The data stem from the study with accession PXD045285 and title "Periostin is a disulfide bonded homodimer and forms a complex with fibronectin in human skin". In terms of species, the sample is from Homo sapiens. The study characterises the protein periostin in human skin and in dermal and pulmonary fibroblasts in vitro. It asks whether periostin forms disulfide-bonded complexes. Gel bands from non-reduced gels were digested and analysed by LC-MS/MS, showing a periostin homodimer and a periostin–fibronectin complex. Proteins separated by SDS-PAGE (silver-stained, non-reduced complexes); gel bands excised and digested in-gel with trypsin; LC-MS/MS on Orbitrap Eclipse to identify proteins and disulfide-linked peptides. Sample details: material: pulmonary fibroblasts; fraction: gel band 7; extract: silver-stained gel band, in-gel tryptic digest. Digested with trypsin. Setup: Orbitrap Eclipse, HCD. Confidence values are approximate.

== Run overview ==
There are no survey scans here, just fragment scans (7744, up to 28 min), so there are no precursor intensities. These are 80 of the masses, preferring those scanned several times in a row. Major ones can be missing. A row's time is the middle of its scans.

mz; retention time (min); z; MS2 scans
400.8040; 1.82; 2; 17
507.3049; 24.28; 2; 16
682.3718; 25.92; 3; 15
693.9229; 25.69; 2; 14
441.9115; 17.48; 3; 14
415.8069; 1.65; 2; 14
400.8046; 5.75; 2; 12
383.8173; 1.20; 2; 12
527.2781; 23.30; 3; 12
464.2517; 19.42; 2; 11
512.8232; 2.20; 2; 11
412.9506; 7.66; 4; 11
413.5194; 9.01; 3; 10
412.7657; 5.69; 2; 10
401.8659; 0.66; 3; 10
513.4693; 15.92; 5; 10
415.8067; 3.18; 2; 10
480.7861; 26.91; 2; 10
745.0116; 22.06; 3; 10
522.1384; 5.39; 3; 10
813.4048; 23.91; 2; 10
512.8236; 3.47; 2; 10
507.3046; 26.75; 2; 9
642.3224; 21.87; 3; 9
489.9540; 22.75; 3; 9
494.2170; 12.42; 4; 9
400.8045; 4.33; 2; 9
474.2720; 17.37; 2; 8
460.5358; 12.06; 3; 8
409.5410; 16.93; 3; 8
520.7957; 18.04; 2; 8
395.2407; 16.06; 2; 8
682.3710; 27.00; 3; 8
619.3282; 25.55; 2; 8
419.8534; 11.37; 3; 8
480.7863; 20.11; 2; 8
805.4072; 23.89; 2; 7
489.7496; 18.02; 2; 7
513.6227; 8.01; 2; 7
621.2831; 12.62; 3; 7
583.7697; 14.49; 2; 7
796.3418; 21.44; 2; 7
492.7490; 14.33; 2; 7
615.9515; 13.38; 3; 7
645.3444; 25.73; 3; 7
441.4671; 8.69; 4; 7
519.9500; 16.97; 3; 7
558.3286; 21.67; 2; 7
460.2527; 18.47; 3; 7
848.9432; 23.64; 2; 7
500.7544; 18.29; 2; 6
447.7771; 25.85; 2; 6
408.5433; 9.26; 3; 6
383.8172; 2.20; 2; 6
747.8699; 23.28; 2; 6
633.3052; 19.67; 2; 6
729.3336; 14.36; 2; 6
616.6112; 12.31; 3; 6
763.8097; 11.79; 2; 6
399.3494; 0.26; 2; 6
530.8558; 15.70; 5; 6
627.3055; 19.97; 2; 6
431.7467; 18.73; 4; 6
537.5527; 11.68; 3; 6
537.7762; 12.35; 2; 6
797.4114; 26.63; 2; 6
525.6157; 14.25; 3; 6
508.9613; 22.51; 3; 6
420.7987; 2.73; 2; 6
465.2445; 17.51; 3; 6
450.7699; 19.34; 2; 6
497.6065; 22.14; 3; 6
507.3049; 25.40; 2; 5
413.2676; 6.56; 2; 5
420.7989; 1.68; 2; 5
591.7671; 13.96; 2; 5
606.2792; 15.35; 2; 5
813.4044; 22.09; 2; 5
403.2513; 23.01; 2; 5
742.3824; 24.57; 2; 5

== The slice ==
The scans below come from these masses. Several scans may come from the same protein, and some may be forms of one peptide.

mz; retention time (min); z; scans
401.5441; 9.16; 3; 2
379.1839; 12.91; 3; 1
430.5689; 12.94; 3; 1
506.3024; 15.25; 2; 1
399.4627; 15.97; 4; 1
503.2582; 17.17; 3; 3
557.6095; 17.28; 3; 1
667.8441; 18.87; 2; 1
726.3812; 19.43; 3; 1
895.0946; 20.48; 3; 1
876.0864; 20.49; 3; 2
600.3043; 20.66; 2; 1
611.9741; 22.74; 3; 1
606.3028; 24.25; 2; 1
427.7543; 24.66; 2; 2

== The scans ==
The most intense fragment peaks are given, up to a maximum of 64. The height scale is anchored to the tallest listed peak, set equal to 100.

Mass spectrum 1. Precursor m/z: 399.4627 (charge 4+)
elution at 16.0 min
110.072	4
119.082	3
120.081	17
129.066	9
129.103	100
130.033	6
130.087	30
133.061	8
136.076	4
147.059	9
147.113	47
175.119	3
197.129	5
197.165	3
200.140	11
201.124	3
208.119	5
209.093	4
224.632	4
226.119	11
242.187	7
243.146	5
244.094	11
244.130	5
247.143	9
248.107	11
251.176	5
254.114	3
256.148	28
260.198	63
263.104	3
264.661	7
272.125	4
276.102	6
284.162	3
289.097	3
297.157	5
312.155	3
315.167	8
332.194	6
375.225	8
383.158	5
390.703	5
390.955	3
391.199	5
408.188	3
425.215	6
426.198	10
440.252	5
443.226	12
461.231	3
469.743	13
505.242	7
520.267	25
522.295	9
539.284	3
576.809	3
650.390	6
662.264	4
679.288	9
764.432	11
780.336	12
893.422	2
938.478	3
Peptide: AKDQLTC[+71.0371]NKFDLK
P(correct): 0.90
Other possibilities: none found
Protein: Complement C3 (C3, P01024)
Fragment annotation: 147.113 [y1]; 260.198 [y2]; 375.225 [y3]; 522.295 [y4]; 650.390 [y5]; 764.432 [y6]; 938.478 [y7]; 469.743 [y7 2+]; 520.267 [y8 2+]; 576.809 [y9 2+]; 200.140 [b2]; 315.167 [b3]; 443.226 [b4]; 129.103 [y1-H2O]; 130.087 [y1-NH3]; 242.187 [y2-H2O]; 461.231 [y7-NH3 2+]; 297.157 [b3-H2O]; 425.215 [b4-H2O]; 426.198 [b4-NH3]; 539.284 [b5-NH3]; 243.146 [int NK]; 244.094 [int DQ]; 244.130 [int KD]; 248.107 [int TC[+71.0371]-CO]; 263.104 [int FD]; 276.102 [int TC[+71.0371]]; 289.097 [int C[+71.0371]N]; 391.199 [int KFD]; 505.242 [int NKFD]; 120.081 [Imm-F]

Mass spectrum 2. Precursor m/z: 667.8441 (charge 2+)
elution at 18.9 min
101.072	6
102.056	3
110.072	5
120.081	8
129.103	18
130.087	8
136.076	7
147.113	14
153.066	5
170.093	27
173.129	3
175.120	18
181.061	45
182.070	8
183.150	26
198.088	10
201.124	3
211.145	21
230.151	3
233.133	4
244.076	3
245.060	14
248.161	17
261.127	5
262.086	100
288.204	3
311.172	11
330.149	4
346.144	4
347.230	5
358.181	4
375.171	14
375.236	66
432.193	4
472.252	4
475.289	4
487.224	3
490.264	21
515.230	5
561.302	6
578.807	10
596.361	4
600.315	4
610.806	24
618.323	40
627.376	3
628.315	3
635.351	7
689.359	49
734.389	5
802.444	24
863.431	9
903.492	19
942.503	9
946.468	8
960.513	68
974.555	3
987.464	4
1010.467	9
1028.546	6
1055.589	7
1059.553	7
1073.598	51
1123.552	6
Peptide: NM[+15.9949]LGTLAGAN[+0.9840]SLR
P(correct): 0.99
Other possibilities: none found
Protein: Plakophilin-1 (PKP1, Q13835)
Fragment annotation: 175.120 [y1]; 288.204 [y2]; 375.236 [y3]; 490.264 [y4]; 561.302 [y5]; 618.323 [y6]; 689.359 [y7]; 802.444 [y8]; 903.492 [y9]; 960.513 [y10]; 1073.598 [y11]; 262.086 [b2]; 375.171 [b3]; 432.193 [b4]; 472.252 [y4-H2O]; 600.315 [y6-H2O]; 942.503 [y10-H2O]; 1055.589 [y11-H2O]; 198.088 [b2-CH4SO]; 244.076 [b2-H2O]; 245.060 [b2-NH3]; 311.172 [b3-CH4SO]; 515.230 [b5-H2O]; 628.315 [b6-H2O]; 173.129 [int SL-CO]; 201.124 [int SL]; 233.133 [int M[+15.9949]L-CO]; 261.127 [int M[+15.9949]L]

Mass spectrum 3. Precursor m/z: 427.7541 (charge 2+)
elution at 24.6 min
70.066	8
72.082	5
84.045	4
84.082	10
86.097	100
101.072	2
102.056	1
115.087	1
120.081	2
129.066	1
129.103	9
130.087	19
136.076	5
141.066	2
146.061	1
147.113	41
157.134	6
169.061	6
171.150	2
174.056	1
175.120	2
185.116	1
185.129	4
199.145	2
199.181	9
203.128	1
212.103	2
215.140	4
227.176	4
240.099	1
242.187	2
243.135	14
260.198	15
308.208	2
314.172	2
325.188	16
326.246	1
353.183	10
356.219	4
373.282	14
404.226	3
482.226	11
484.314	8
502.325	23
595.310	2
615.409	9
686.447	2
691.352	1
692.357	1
Peptide: [-17.0265]-QGALELIK
P(correct): 0.99
Other possibilities: none found
Protein: Complement C3 (C3, P01024)
Fragment annotation: 147.113 [y1]; 260.198 [y2]; 373.282 [y3]; 502.325 [y4]; 615.409 [y5]; 308.208 [y5 2+]; 686.447 [y6]; 169.061 [b2]; 240.099 [b3]; 353.183 [b4]; 482.226 [b5]; 595.310 [b6]; 129.103 [y1-H2O]; 130.087 [y1-NH3]; 242.187 [y2-H2O]; 484.314 [y4-H2O]; 84.045 [a1]; 141.066 [a2]; 212.103 [a3]; 325.188 [a4]; 129.066 [int GA]; 157.134 [int AL-CO]; 185.129 [int AL]; 199.181 [int LI-CO]; 215.140 [int LE-CO]; 227.176 [int LI]; 243.135 [int LE]; 314.172 [int ALE]; 356.219 [int LEL]; 84.082 [Imm-K-NH3]; 86.097 [Imm-L/I]; 101.072 [Imm-Q]; 102.056 [Imm-E]

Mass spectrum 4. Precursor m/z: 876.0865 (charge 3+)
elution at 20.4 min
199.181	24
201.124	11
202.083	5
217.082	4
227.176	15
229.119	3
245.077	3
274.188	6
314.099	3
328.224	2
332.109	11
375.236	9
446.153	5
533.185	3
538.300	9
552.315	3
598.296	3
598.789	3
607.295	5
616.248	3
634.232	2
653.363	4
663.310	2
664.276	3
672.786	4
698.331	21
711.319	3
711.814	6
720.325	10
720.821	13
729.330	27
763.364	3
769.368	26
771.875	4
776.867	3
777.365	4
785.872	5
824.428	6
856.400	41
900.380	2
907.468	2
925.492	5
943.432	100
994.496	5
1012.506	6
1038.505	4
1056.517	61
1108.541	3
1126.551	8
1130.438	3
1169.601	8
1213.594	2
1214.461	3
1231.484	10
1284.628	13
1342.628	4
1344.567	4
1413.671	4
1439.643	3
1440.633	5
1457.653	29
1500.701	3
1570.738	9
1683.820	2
Peptide: LLTSHTGNTSNSEDILSSAC[+57.0215]YTVR
P(correct): 0.99
Other possibilities: none found
Protein: Plakophilin-1 (PKP1, Q13835)
Fragment annotation: 274.188 [y2]; 375.236 [y3]; 538.300 [y4]; 698.331 [y5]; 769.368 [y6]; 856.400 [y7]; 943.432 [y8]; 1056.517 [y9]; 1169.601 [y10]; 1284.628 [y11]; 1413.671 [y12]; 1500.701 [y13]; 227.176 [b2]; 328.224 [b3]; 552.315 [b5]; 653.363 [b6]; 824.428 [b8]; 1012.506 [b10]; 1126.551 [b11]; 1213.594 [b12]; 607.295 [b12 2+]; 1342.628 [b13]; 1457.653 [b14]; 729.330 [b14 2+]; 1570.738 [b15]; 785.872 [b15 2+]; 1683.820 [b16]; 1038.505 [y9-H2O]; 907.468 [b9-H2O]; 994.496 [b10-H2O]; 1108.541 [b11-H2O]; 598.296 [b12-H2O 2+]; 663.310 [b13-NH3 2+]; 1439.643 [b14-H2O]; 1440.633 [b14-NH3]; 720.325 [b14-H2O 2+]; 720.821 [b14-NH3 2+]; 776.867 [b15-H2O 2+]; 777.365 [b15-NH3 2+]; 199.181 [a2]; 201.124 [int LS]; 202.083 [int SN]; 217.082 [int SE]; 229.119 [int DI]; 245.077 [int ED]; 314.099 [int SED-H2O]; 332.109 [int SED]; 446.153 [int NSED]

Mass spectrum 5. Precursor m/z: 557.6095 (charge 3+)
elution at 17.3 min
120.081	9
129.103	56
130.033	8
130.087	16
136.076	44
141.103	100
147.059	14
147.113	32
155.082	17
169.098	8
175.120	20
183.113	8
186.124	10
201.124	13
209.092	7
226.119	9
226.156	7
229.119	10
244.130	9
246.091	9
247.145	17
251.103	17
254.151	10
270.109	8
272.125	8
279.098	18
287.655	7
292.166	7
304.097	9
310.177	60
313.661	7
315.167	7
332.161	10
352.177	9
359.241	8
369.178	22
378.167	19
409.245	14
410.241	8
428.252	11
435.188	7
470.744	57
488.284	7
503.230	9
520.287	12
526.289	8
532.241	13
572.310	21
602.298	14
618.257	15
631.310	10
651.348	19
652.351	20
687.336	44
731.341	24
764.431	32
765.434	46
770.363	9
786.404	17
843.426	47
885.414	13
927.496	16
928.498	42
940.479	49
Peptide: LDKAC[+71.0371]EPGVDYVYK
P(correct): 0.75
Other possibilities: none found
Protein: Complement C3 (C3, P01024), if the peptide is right
Fragment annotation: 147.113 [y1]; 310.177 [y2]; 409.245 [y3]; 572.310 [y4]; 687.336 [y5]; 786.404 [y6]; 843.426 [y7]; 940.479 [y8]; 470.744 [y8 2+]; 229.119 [b2]; 428.252 [b4]; 602.298 [b5]; 731.341 [b6]; 885.414 [b8]; 129.103 [y1-H2O]; 130.087 [y1-NH3]; 292.166 [y2-H2O]; 770.363 [y13-H2O 2+]; 410.241 [b4-H2O]; 201.124 [a2]; 155.082 [int PG]; 244.130 [int DK]; 246.091 [int AC[+71.0371]]; 251.103 [int DY-CO]; 254.151 [int PGV]; 272.125 [int GVD]; 279.098 [int DY]; 304.097 [int C[+71.0371]E]; 315.167 [int DKA]; 369.178 [int PGVD]; 378.167 [int VDY]; 435.188 [int GVDY]; 503.230 [int KAC[+71.0371]E]; 532.241 [int PGVDY]; 631.310 [int PGVDYV]; 136.076 [Imm-Y]

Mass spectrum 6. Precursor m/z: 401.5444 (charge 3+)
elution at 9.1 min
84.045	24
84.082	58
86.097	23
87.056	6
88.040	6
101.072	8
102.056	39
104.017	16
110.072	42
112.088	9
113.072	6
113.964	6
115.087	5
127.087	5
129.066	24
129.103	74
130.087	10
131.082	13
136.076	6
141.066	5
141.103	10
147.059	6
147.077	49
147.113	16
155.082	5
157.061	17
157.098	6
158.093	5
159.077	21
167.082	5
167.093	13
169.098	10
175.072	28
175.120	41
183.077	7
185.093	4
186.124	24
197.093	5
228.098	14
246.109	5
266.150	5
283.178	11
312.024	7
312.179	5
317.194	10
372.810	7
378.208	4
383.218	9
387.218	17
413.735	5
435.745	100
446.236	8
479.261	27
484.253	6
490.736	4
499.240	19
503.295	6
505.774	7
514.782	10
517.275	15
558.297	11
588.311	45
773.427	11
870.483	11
Peptide: SSASPK[+57.0215]AAEAAR
P(correct): 0.90
Other possibilities: none found
Protein: Plakophilin-1 (PKP1, Q13835)
Fragment annotation: 175.120 [y1]; 317.194 [y3]; 446.236 [y4]; 517.275 [y5]; 588.311 [y6]; 773.427 [y7]; 387.218 [y7 2+]; 870.483 [y8]; 435.745 [y8 2+]; 479.261 [y9 2+]; 514.782 [y10 2+]; 558.297 [y11 2+]; 175.072 [b2]; 246.109 [b3]; 158.093 [y1-NH3]; 505.774 [y10-H2O 2+]; 157.061 [b2-H2O]; 228.098 [b3-H2O]; 147.077 [a2]; 131.082 [int SA-CO]; 141.066 [int SA-H2O]; 157.098 [int SP-CO]; 159.077 [int SA]; 167.082 [int SP-H2O]; 185.093 [int SP]; 283.178 [int PK[+57.0215]]; 84.045 [Imm-E-H2O]; 102.056 [Imm-E]; 112.088 [Imm-R-NH3]

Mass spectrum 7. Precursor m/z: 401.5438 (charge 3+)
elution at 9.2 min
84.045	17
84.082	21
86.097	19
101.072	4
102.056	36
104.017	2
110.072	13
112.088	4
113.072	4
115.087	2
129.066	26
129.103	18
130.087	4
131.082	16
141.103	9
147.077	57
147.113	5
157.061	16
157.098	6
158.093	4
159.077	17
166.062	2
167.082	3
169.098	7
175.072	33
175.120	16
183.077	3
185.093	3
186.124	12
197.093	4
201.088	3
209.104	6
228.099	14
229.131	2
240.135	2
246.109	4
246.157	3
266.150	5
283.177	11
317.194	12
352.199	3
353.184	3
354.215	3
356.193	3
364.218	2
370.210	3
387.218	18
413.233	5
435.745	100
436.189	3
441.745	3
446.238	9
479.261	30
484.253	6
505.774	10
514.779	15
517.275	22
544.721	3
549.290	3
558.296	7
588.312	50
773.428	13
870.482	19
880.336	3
The same precursor as scan 6 and at about the same time. The peaks in common include scan 6's y6, y7, y7 2+, y8, y8 2+, y9 2+, y10 2+ and y11 2+.
Peptide: SSASPK[+57.0215]AAEAAR
P(correct): 0.90
Other possibilities: none found
Protein: Plakophilin-1 (PKP1, Q13835)
Fragment annotation: 175.120 [y1]; 246.157 [y2]; 317.194 [y3]; 446.238 [y4]; 517.275 [y5]; 588.312 [y6]; 773.428 [y7]; 387.218 [y7 2+]; 870.482 [y8]; 435.745 [y8 2+]; 479.261 [y9 2+]; 514.779 [y10 2+]; 558.296 [y11 2+]; 175.072 [b2]; 246.109 [b3]; 158.093 [y1-NH3]; 229.131 [y2-NH3]; 505.774 [y10-H2O 2+]; 549.290 [y11-H2O 2+]; 157.061 [b2-H2O]; 228.099 [b3-H2O]; 147.077 [a2]; 131.082 [int SA-CO]; 157.098 [int SP-CO]; 159.077 [int SA]; 167.082 [int SP-H2O]; 183.077 [int AE-H2O]; 185.093 [int SP]; 201.088 [int AE]; 283.177 [int PK[+57.0215]]; 352.199 [int SPK[+57.0215]-H2O]; 354.215 [int PK[+57.0215]A]; 370.210 [int SPK[+57.0215]]; 84.045 [Imm-E-H2O]; 102.056 [Imm-E]; 112.088 [Imm-R-NH3]

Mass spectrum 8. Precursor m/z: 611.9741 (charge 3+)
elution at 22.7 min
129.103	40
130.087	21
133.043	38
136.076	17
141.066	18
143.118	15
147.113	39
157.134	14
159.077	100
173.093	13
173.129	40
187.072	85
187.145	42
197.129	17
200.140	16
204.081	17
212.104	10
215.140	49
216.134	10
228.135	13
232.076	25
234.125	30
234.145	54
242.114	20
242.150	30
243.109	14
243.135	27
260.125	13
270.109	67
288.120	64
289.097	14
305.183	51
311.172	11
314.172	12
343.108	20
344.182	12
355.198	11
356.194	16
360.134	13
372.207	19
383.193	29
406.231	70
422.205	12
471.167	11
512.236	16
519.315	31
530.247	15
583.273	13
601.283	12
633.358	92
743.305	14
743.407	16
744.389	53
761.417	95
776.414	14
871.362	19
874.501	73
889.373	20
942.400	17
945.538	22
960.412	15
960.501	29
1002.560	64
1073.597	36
Peptide: DATLEAC[+57.0215]AGALQNLTASK
P(correct): 0.99
Other possibilities: none found
Protein: Plakophilin-1 (PKP1, Q13835)
Fragment annotation: 147.113 [y1]; 234.145 [y2]; 305.183 [y3]; 406.231 [y4]; 519.315 [y5]; 633.358 [y6]; 761.417 [y7]; 874.501 [y8]; 945.538 [y9]; 1002.560 [y10]; 1073.597 [y11]; 187.072 [b2]; 288.120 [b3]; 530.247 [b5]; 601.283 [b6]; 889.373 [b9]; 960.412 [b10]; 129.103 [y1-H2O]; 130.087 [y1-NH3]; 216.134 [y2-H2O]; 743.407 [y7-H2O]; 744.389 [y7-NH3]; 372.207 [y7-H2O 2+]; 270.109 [b3-H2O]; 383.193 [b4-H2O]; 512.236 [b5-H2O]; 583.273 [b6-H2O]; 743.305 [b7-H2O]; 871.362 [b9-H2O]; 942.400 [b10-H2O]; 159.077 [a2]; 260.125 [a3]; 173.093 [int AT]; 187.145 [int TL-CO]; 197.129 [int TL-H2O]; 200.140 [int NL-CO]; 204.081 [int AC[+57.0215]-CO]; 215.140 [int TL]; 228.135 [int NL]; 232.076 [int AC[+57.0215]]; 242.150 [int LQ]; 243.109 [int QN]; 243.135 [int LE]; 289.097 [int C[+57.0215]AG]; 314.172 [int LEA]; 344.182 [int TLE]; 356.194 [int LQN]; 360.134 [int AC[+57.0215]AG]; 133.043 [Imm-C(cam)]

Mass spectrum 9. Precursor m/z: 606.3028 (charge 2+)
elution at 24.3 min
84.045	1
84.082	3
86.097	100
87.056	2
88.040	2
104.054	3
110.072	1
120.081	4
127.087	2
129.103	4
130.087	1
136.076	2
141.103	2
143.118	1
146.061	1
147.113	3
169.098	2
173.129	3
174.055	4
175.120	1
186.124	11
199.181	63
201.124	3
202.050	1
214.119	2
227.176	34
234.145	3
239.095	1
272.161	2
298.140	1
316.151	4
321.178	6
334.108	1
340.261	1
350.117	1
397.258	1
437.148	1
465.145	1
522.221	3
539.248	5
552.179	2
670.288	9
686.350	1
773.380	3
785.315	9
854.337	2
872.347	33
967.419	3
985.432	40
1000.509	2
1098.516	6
Peptide: LLLSDMW[+31.9898]SSK
P(correct): 0.90
Other possibilities: none found
Protein: Plakophilin-1 (PKP1, Q13835)
Fragment annotation: 147.113 [y1]; 234.145 [y2]; 321.178 [y3]; 539.248 [y4]; 670.288 [y5]; 785.315 [y6]; 872.347 [y7]; 985.432 [y8]; 1098.516 [y9]; 227.176 [b2]; 340.261 [b3]; 129.103 [y1-H2O]; 130.087 [y1-NH3]; 522.221 [y4-NH3]; 854.337 [y7-H2O]; 967.419 [y8-H2O]; 199.181 [a2]; 173.129 [int LS-CO]; 201.124 [int LS]; 298.140 [int LSD-H2O]; 316.151 [int LSD]; 334.108 [int SDM]; 350.117 [int MW[+31.9898]]; 437.148 [int MW[+31.9898]S]; 465.145 [int DMW[+31.9898]]; 552.179 [int SDMW[+31.9898]]; 84.082 [Imm-K-NH3]; 86.097 [Imm-L/I]; 88.040 [Imm-D]; 104.054 [Imm-M]

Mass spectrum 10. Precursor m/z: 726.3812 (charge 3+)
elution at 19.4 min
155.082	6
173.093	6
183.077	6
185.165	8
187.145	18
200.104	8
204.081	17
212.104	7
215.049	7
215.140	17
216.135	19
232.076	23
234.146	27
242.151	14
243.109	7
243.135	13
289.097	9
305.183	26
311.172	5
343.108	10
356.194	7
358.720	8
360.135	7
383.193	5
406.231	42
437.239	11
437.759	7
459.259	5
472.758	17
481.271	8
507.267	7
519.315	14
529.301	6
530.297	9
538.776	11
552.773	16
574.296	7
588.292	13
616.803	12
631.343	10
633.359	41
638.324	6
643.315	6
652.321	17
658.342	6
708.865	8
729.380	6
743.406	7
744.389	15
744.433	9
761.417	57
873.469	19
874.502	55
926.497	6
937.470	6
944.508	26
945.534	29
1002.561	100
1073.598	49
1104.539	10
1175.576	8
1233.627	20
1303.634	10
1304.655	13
Compared with scan 8, this peptide measures about 343.22 Da heavier. Shared peaks include that scan's y4, y5, y6, y7, y8, y9, y10 and y11. Shifted by that mass: scan 8's b2 to 530.297 (b5 here), b3 to 631.343 (b6 here), b5 to 873.469 (b8 here), b6 to 944.508 (b9 here), b10 to 1303.634 (b13 here).
Peptide: SKKDATLEAC[+57.0215]AGALQNLTASK
P(correct): 0.99
Other possibilities: none found
Protein: Plakophilin-1 (PKP1, Q13835)
Fragment annotation: 234.146 [y2]; 305.183 [y3]; 406.231 [y4]; 519.315 [y5]; 633.359 [y6]; 761.417 [y7]; 874.502 [y8]; 437.759 [y8 2+]; 945.534 [y9]; 1002.561 [y10]; 1073.598 [y11]; 1233.627 [y12]; 1304.655 [y13]; 216.135 [b2]; 459.259 [b4]; 530.297 [b5]; 631.343 [b6]; 744.433 [b7]; 873.469 [b8]; 437.239 [b8 2+]; 944.508 [b9]; 472.758 [b9 2+]; 1104.539 [b10]; 552.773 [b10 2+]; 1175.576 [b11]; 588.292 [b11 2+]; 616.803 [b12 2+]; 1303.634 [b13]; 652.321 [b13 2+]; 708.865 [b14 2+]; 743.406 [y7-H2O]; 744.389 [y7-NH3]; 926.497 [b9-H2O]; 643.315 [b13-H2O 2+]; 155.082 [int AT-H2O]; 173.093 [int AT]; 187.145 [int TL-CO]; 200.104 [int AGA]; 204.081 [int AC[+57.0215]-CO]; 215.140 [int TL]; 232.076 [int AC[+57.0215]]; 242.151 [int LQ]; 243.109 [int QN]; 243.135 [int LE]; 289.097 [int C[+57.0215]AG]; 356.194 [int LQN]; 360.135 [int AC[+57.0215]AG]

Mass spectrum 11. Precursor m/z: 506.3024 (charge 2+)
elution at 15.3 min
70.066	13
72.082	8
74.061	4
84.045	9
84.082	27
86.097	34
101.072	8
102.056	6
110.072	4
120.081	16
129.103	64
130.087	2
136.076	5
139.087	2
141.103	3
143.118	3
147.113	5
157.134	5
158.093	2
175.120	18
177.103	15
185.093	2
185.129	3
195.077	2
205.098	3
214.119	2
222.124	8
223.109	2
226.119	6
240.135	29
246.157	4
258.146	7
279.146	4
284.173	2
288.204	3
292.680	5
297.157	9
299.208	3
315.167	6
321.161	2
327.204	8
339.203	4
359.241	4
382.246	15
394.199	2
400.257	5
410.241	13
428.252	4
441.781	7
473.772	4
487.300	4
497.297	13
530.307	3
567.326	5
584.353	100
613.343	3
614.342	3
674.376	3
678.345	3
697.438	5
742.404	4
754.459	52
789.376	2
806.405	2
Peptide: EKGLPQIAR
P(correct): 0.99
Other possibilities: none found
Protein: Plakophilin-1 (PKP1, Q13835)
Fragment annotation: 175.120 [y1]; 246.157 [y2]; 359.241 [y3]; 487.300 [y4]; 584.353 [y5]; 292.680 [y5 2+]; 697.438 [y6]; 754.459 [y7]; 441.781 [y8 2+]; 258.146 [b2]; 315.167 [b3]; 428.252 [b4]; 158.093 [y1-NH3]; 567.326 [y5-NH3]; 240.135 [b2-H2O]; 297.157 [b3-H2O]; 410.241 [b4-H2O]; 102.056 [a1]; 400.257 [a4]; 497.297 [precursor-H2O 2+]; 157.134 [int IA-CO]; 185.129 [int IA]; 226.119 [int PQ]; 299.208 [int KGL]; 339.203 [int LPQ]; 70.066 [Imm-P]; 84.045 [Imm-E-H2O]; 84.082 [Imm-K-NH3]; 86.097 [Imm-L/I]; 101.072 [Imm-Q]

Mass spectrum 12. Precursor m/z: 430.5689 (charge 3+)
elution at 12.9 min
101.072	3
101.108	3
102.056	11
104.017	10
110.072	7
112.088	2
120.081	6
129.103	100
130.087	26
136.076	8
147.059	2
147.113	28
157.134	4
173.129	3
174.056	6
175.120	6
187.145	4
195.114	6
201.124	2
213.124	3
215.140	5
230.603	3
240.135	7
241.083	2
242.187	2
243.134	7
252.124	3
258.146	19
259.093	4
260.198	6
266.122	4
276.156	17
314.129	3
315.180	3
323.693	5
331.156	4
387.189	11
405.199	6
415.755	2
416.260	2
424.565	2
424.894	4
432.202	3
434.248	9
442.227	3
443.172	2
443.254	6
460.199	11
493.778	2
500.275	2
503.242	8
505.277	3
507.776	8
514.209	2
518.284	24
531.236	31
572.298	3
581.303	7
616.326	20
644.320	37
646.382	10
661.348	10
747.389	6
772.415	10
Peptide: C[+57.0215]R[+14.0157]EALKLEEK
P(correct): 0.90
Other possibilities: none found
Protein: Complement C3 (C3, P01024)
Fragment annotation: 147.113 [y1]; 276.156 [y2]; 405.199 [y3]; 518.284 [y4]; 646.382 [y5]; 323.693 [y5 2+]; 415.755 [y7 2+]; 331.156 [b2]; 460.199 [b3]; 230.603 [b3 2+]; 531.236 [b4]; 266.122 [b4 2+]; 644.320 [b5]; 772.415 [b6]; 443.254 [b7 2+]; 507.776 [b8 2+]; 572.298 [b9 2+]; 129.103 [y1-H2O]; 130.087 [y1-NH3]; 258.146 [y2-H2O]; 387.189 [y3-H2O]; 500.275 [y4-H2O]; 315.180 [y5-NH3 2+]; 314.129 [b2-NH3]; 443.172 [b3-NH3]; 514.209 [b4-NH3]; 434.248 [b7-H2O 2+]; 432.202 [a3]; 503.242 [a4]; 616.326 [a5]; 424.565 [precursor-H2O 3+]; 424.894 [precursor-NH3 3+]; 215.140 [int LE-CO]; 241.083 [int EE-H2O]; 242.187 [int LK]; 243.134 [int LE]; 259.093 [int EE]; 101.108 [Imm-K]; 102.056 [Imm-E]; 416.260 [y7 2+ M+1]

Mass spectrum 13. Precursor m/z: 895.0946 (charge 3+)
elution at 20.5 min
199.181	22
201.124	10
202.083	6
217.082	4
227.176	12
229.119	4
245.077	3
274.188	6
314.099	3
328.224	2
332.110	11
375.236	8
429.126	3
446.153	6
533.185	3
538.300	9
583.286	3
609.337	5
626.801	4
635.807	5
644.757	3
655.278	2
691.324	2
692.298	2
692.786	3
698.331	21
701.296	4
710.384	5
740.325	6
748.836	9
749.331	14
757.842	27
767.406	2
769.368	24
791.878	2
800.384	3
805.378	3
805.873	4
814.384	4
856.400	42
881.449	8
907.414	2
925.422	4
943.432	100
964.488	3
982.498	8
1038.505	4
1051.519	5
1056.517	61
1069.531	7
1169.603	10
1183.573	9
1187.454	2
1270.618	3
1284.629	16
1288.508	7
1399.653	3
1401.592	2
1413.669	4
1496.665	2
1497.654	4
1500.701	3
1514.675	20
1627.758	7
Against scan 4, the neutral mass is about 57.02 Da heavier. The peaks in common include scan 4's y6, y7, y8, y9, y10, y11, y12 and y13. Shifted by that mass: that scan's b5 to 609.337, b6 to 710.384, b8 to 881.449, b10 to 1069.531, b11 to 1183.573.
Peptide: LLTSH[+57.0215]TGNTSNSEDILSSAC[+57.0215]YTVR
P(correct): 0.75
Other possibilities: none found
Protein: Plakophilin-1 (PKP1, Q13835), if the peptide is right
Fragment annotation: 274.188 [y2]; 375.236 [y3]; 538.300 [y4]; 698.331 [y5]; 769.368 [y6]; 856.400 [y7]; 943.432 [y8]; 1056.517 [y9]; 1169.603 [y10]; 1284.629 [y11]; 1413.669 [y12]; 1500.701 [y13]; 227.176 [b2]; 328.224 [b3]; 609.337 [b5]; 710.384 [b6]; 767.406 [b7]; 881.449 [b8]; 982.498 [b9]; 1069.531 [b10]; 1183.573 [b11]; 635.807 [b12 2+]; 1399.653 [b13]; 1514.675 [b14]; 757.842 [b14 2+]; 1627.758 [b15]; 814.384 [b15 2+]; 925.422 [y8-H2O]; 1038.505 [y9-H2O]; 964.488 [b9-H2O]; 1051.519 [b10-H2O]; 583.286 [b11-H2O 2+]; 626.801 [b12-H2O 2+]; 691.324 [b13-H2O 2+]; 1496.665 [b14-H2O]; 1497.654 [b14-NH3]; 748.836 [b14-H2O 2+]; 749.331 [b14-NH3 2+]; 805.378 [b15-H2O 2+]; 805.873 [b15-NH3 2+]; 199.181 [a2]; 201.124 [int LS]; 202.083 [int SN]; 217.082 [int SE]; 229.119 [int DI]; 245.077 [int ED]; 314.099 [int SED-H2O]; 332.110 [int SED]; 446.153 [int NSED]

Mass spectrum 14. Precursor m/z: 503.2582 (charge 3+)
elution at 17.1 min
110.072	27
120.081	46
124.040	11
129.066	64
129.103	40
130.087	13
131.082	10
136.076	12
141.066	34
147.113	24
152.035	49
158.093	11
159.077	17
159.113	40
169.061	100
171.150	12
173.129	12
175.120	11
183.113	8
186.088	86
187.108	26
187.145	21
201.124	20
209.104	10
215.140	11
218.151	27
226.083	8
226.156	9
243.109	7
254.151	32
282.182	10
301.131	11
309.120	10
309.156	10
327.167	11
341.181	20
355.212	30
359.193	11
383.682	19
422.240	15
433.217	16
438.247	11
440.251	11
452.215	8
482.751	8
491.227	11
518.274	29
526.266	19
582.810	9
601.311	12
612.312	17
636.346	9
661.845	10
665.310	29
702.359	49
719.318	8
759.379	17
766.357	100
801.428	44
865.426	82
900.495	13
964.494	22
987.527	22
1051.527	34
Peptide: GQGTLSVVTM[+15.9949]YHAK
P(correct): 0.99
Other possibilities: none found
Protein: Complement C3 (C3, P01024)
Fragment annotation: 147.113 [y1]; 218.151 [y2]; 355.212 [y3]; 518.274 [y4]; 665.310 [y5]; 766.357 [y6]; 383.682 [y6 2+]; 865.426 [y7]; 433.217 [y7 2+]; 964.494 [y8]; 482.751 [y8 2+]; 1051.527 [y9]; 526.266 [y9 2+]; 582.810 [y10 2+]; 661.845 [y12 2+]; 186.088 [b2]; 243.109 [b3]; 129.103 [y1-H2O]; 130.087 [y1-NH3]; 201.124 [y2-NH3]; 601.311 [y5-CH4SO]; 702.359 [y6-CH4SO]; 801.428 [y7-CH4SO]; 900.495 [y8-CH4SO]; 987.527 [y9-CH4SO]; 169.061 [b2-NH3]; 226.083 [b3-NH3]; 158.093 [a2]; 131.082 [int GT-CO]; 141.066 [int GT-H2O]; 159.077 [int GT]; 159.113 [int SV-CO]; 187.108 [int SV]; 187.145 [int TL-CO]; 209.104 [int HA]; 215.140 [int TL]; 301.131 [int YH]; 359.193 [int GTLS]; 110.072 [Imm-H]; 136.076 [Imm-Y]

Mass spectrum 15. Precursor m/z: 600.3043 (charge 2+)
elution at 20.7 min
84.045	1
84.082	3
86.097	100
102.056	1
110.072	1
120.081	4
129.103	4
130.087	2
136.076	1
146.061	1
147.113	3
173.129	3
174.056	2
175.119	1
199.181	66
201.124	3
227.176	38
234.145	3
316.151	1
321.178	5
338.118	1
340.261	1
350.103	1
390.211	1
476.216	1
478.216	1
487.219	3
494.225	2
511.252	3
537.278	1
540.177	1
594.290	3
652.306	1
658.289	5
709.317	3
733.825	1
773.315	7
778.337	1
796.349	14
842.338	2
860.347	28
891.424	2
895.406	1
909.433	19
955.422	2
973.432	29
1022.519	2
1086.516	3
Compared with scan 9, this peptide measures about 12.00 Da lighter. Shared peaks include scan 9's b2, b3, y1, y2 and y3. Shifted by that mass: that scan's y5 to 658.289, y6 to 773.315, y7 to 860.347, y8 to 973.432, y9 to 1086.516.
Peptide: LLLSDM[+15.9949]W[+3.9949]SSK
P(correct): 0.90
Other possibilities: none found
Protein: Plakophilin-1 (PKP1, Q13835)
Fragment annotation: 147.113 [y1]; 234.145 [y2]; 321.178 [y3]; 511.252 [y4]; 658.289 [y5]; 773.315 [y6]; 860.347 [y7]; 973.432 [y8]; 487.219 [y8 2+]; 1086.516 [y9]; 227.176 [b2]; 340.261 [b3]; 129.103 [y1-H2O]; 130.087 [y1-NH3]; 494.225 [y4-NH3]; 594.290 [y5-CH4SO]; 709.317 [y6-CH4SO]; 796.349 [y7-CH4SO]; 842.338 [y7-H2O]; 909.433 [y8-CH4SO]; 955.422 [y8-H2O]; 478.216 [y8-H2O 2+]; 1022.519 [y9-CH4SO]; 199.181 [a2]; 173.129 [int LS-CO]; 201.124 [int LS]; 316.151 [int LSD]; 338.118 [int M[+15.9949]W[+3.9949]]; 350.103 [int SDM[+15.9949]]; 540.177 [int SDM[+15.9949]W[+3.9949]]; 84.082 [Imm-K-NH3]; 86.097 [Imm-L/I]

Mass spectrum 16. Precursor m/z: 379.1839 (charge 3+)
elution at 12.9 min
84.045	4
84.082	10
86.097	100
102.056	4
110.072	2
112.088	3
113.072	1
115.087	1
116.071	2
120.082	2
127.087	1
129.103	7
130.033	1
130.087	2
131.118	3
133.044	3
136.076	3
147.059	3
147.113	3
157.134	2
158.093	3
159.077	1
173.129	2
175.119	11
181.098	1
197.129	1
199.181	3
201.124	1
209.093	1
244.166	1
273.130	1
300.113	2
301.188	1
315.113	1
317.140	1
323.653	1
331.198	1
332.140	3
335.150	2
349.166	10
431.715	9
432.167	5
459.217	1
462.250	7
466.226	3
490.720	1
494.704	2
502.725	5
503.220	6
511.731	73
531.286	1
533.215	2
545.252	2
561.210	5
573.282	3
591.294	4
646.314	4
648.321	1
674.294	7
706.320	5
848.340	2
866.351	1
Peptide: LC[+57.0215]RDELC[+71.0371]R
P(correct): 0.90
Other possibilities: none found
Protein: Complement C3 (C3, P01024)
Fragment annotation: 175.119 [y1]; 349.166 [y2]; 462.250 [y3]; 591.294 [y4]; 706.320 [y5]; 431.715 [y6 2+]; 511.731 [y7 2+]; 545.252 [b4]; 273.130 [b4 2+]; 674.294 [b5]; 158.093 [y1-NH3]; 332.140 [y2-NH3]; 573.282 [y4-H2O]; 502.725 [y7-H2O 2+]; 503.220 [y7-NH3 2+]; 317.140 [int C[+57.0215]R]; 432.167 [int C[+57.0215]RD]; 561.210 [int C[+57.0215]RDE]; 84.045 [Imm-E-H2O]; 86.097 [Imm-L/I]; 102.056 [Imm-E]; 112.088 [Imm-R-NH3]; 133.044 [Imm-C(cam)]

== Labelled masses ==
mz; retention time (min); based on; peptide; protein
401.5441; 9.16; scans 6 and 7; SSASPK[+57.0215]AAEAAR; PKP1
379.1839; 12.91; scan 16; LC[+57.0215]RDELC[+71.0371]R; C3
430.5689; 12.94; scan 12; C[+57.0215]R[+14.0157]EALKLEEK; C3
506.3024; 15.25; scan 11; EKGLPQIAR; PKP1
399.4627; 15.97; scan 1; AKDQLTC[+71.0371]NKFDLK; C3
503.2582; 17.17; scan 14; GQGTLSVVTM[+15.9949]YHAK; C3
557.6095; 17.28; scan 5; LDKAC[+71.0371]EPGVDYVYK (uncertain); C3, if the peptide is right
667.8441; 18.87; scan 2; NM[+15.9949]LGTLAGAN[+0.9840]SLR; PKP1
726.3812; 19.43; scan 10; SKKDATLEAC[+57.0215]AGALQNLTASK; PKP1
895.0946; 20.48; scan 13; LLTSH[+57.0215]TGNTSNSEDILSSAC[+57.0215]YTVR (uncertain); PKP1, if the peptide is right
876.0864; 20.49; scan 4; LLTSHTGNTSNSEDILSSAC[+57.0215]YTVR; PKP1
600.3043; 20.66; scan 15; LLLSDM[+15.9949]W[+3.9949]SSK; PKP1
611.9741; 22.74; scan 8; DATLEAC[+57.0215]AGALQNLTASK; PKP1
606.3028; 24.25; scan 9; LLLSDMW[+31.9898]SSK; PKP1
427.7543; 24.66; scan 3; [-17.0265]-QGALELIK; C3

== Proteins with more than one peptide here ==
- Scans 1, 3, 12, 14 and 16: 5 peptides of Complement C3 (C3, P01024). These scans cover residues 1043-1050, 1338-1364, 1505-1512 and 1590-1599 of its 1663 residues. Scan 5 may belong here too.
- Scans 2, 4, 6, 7, 8, 9, 10, 11 and 15: 7 peptides of Plakophilin-1 (PKP1, Q13835). These scans cover residues 559-579, 594-602, 643-666, 694-715 and 729-741 of its 747 residues. Scan 13 may belong here too.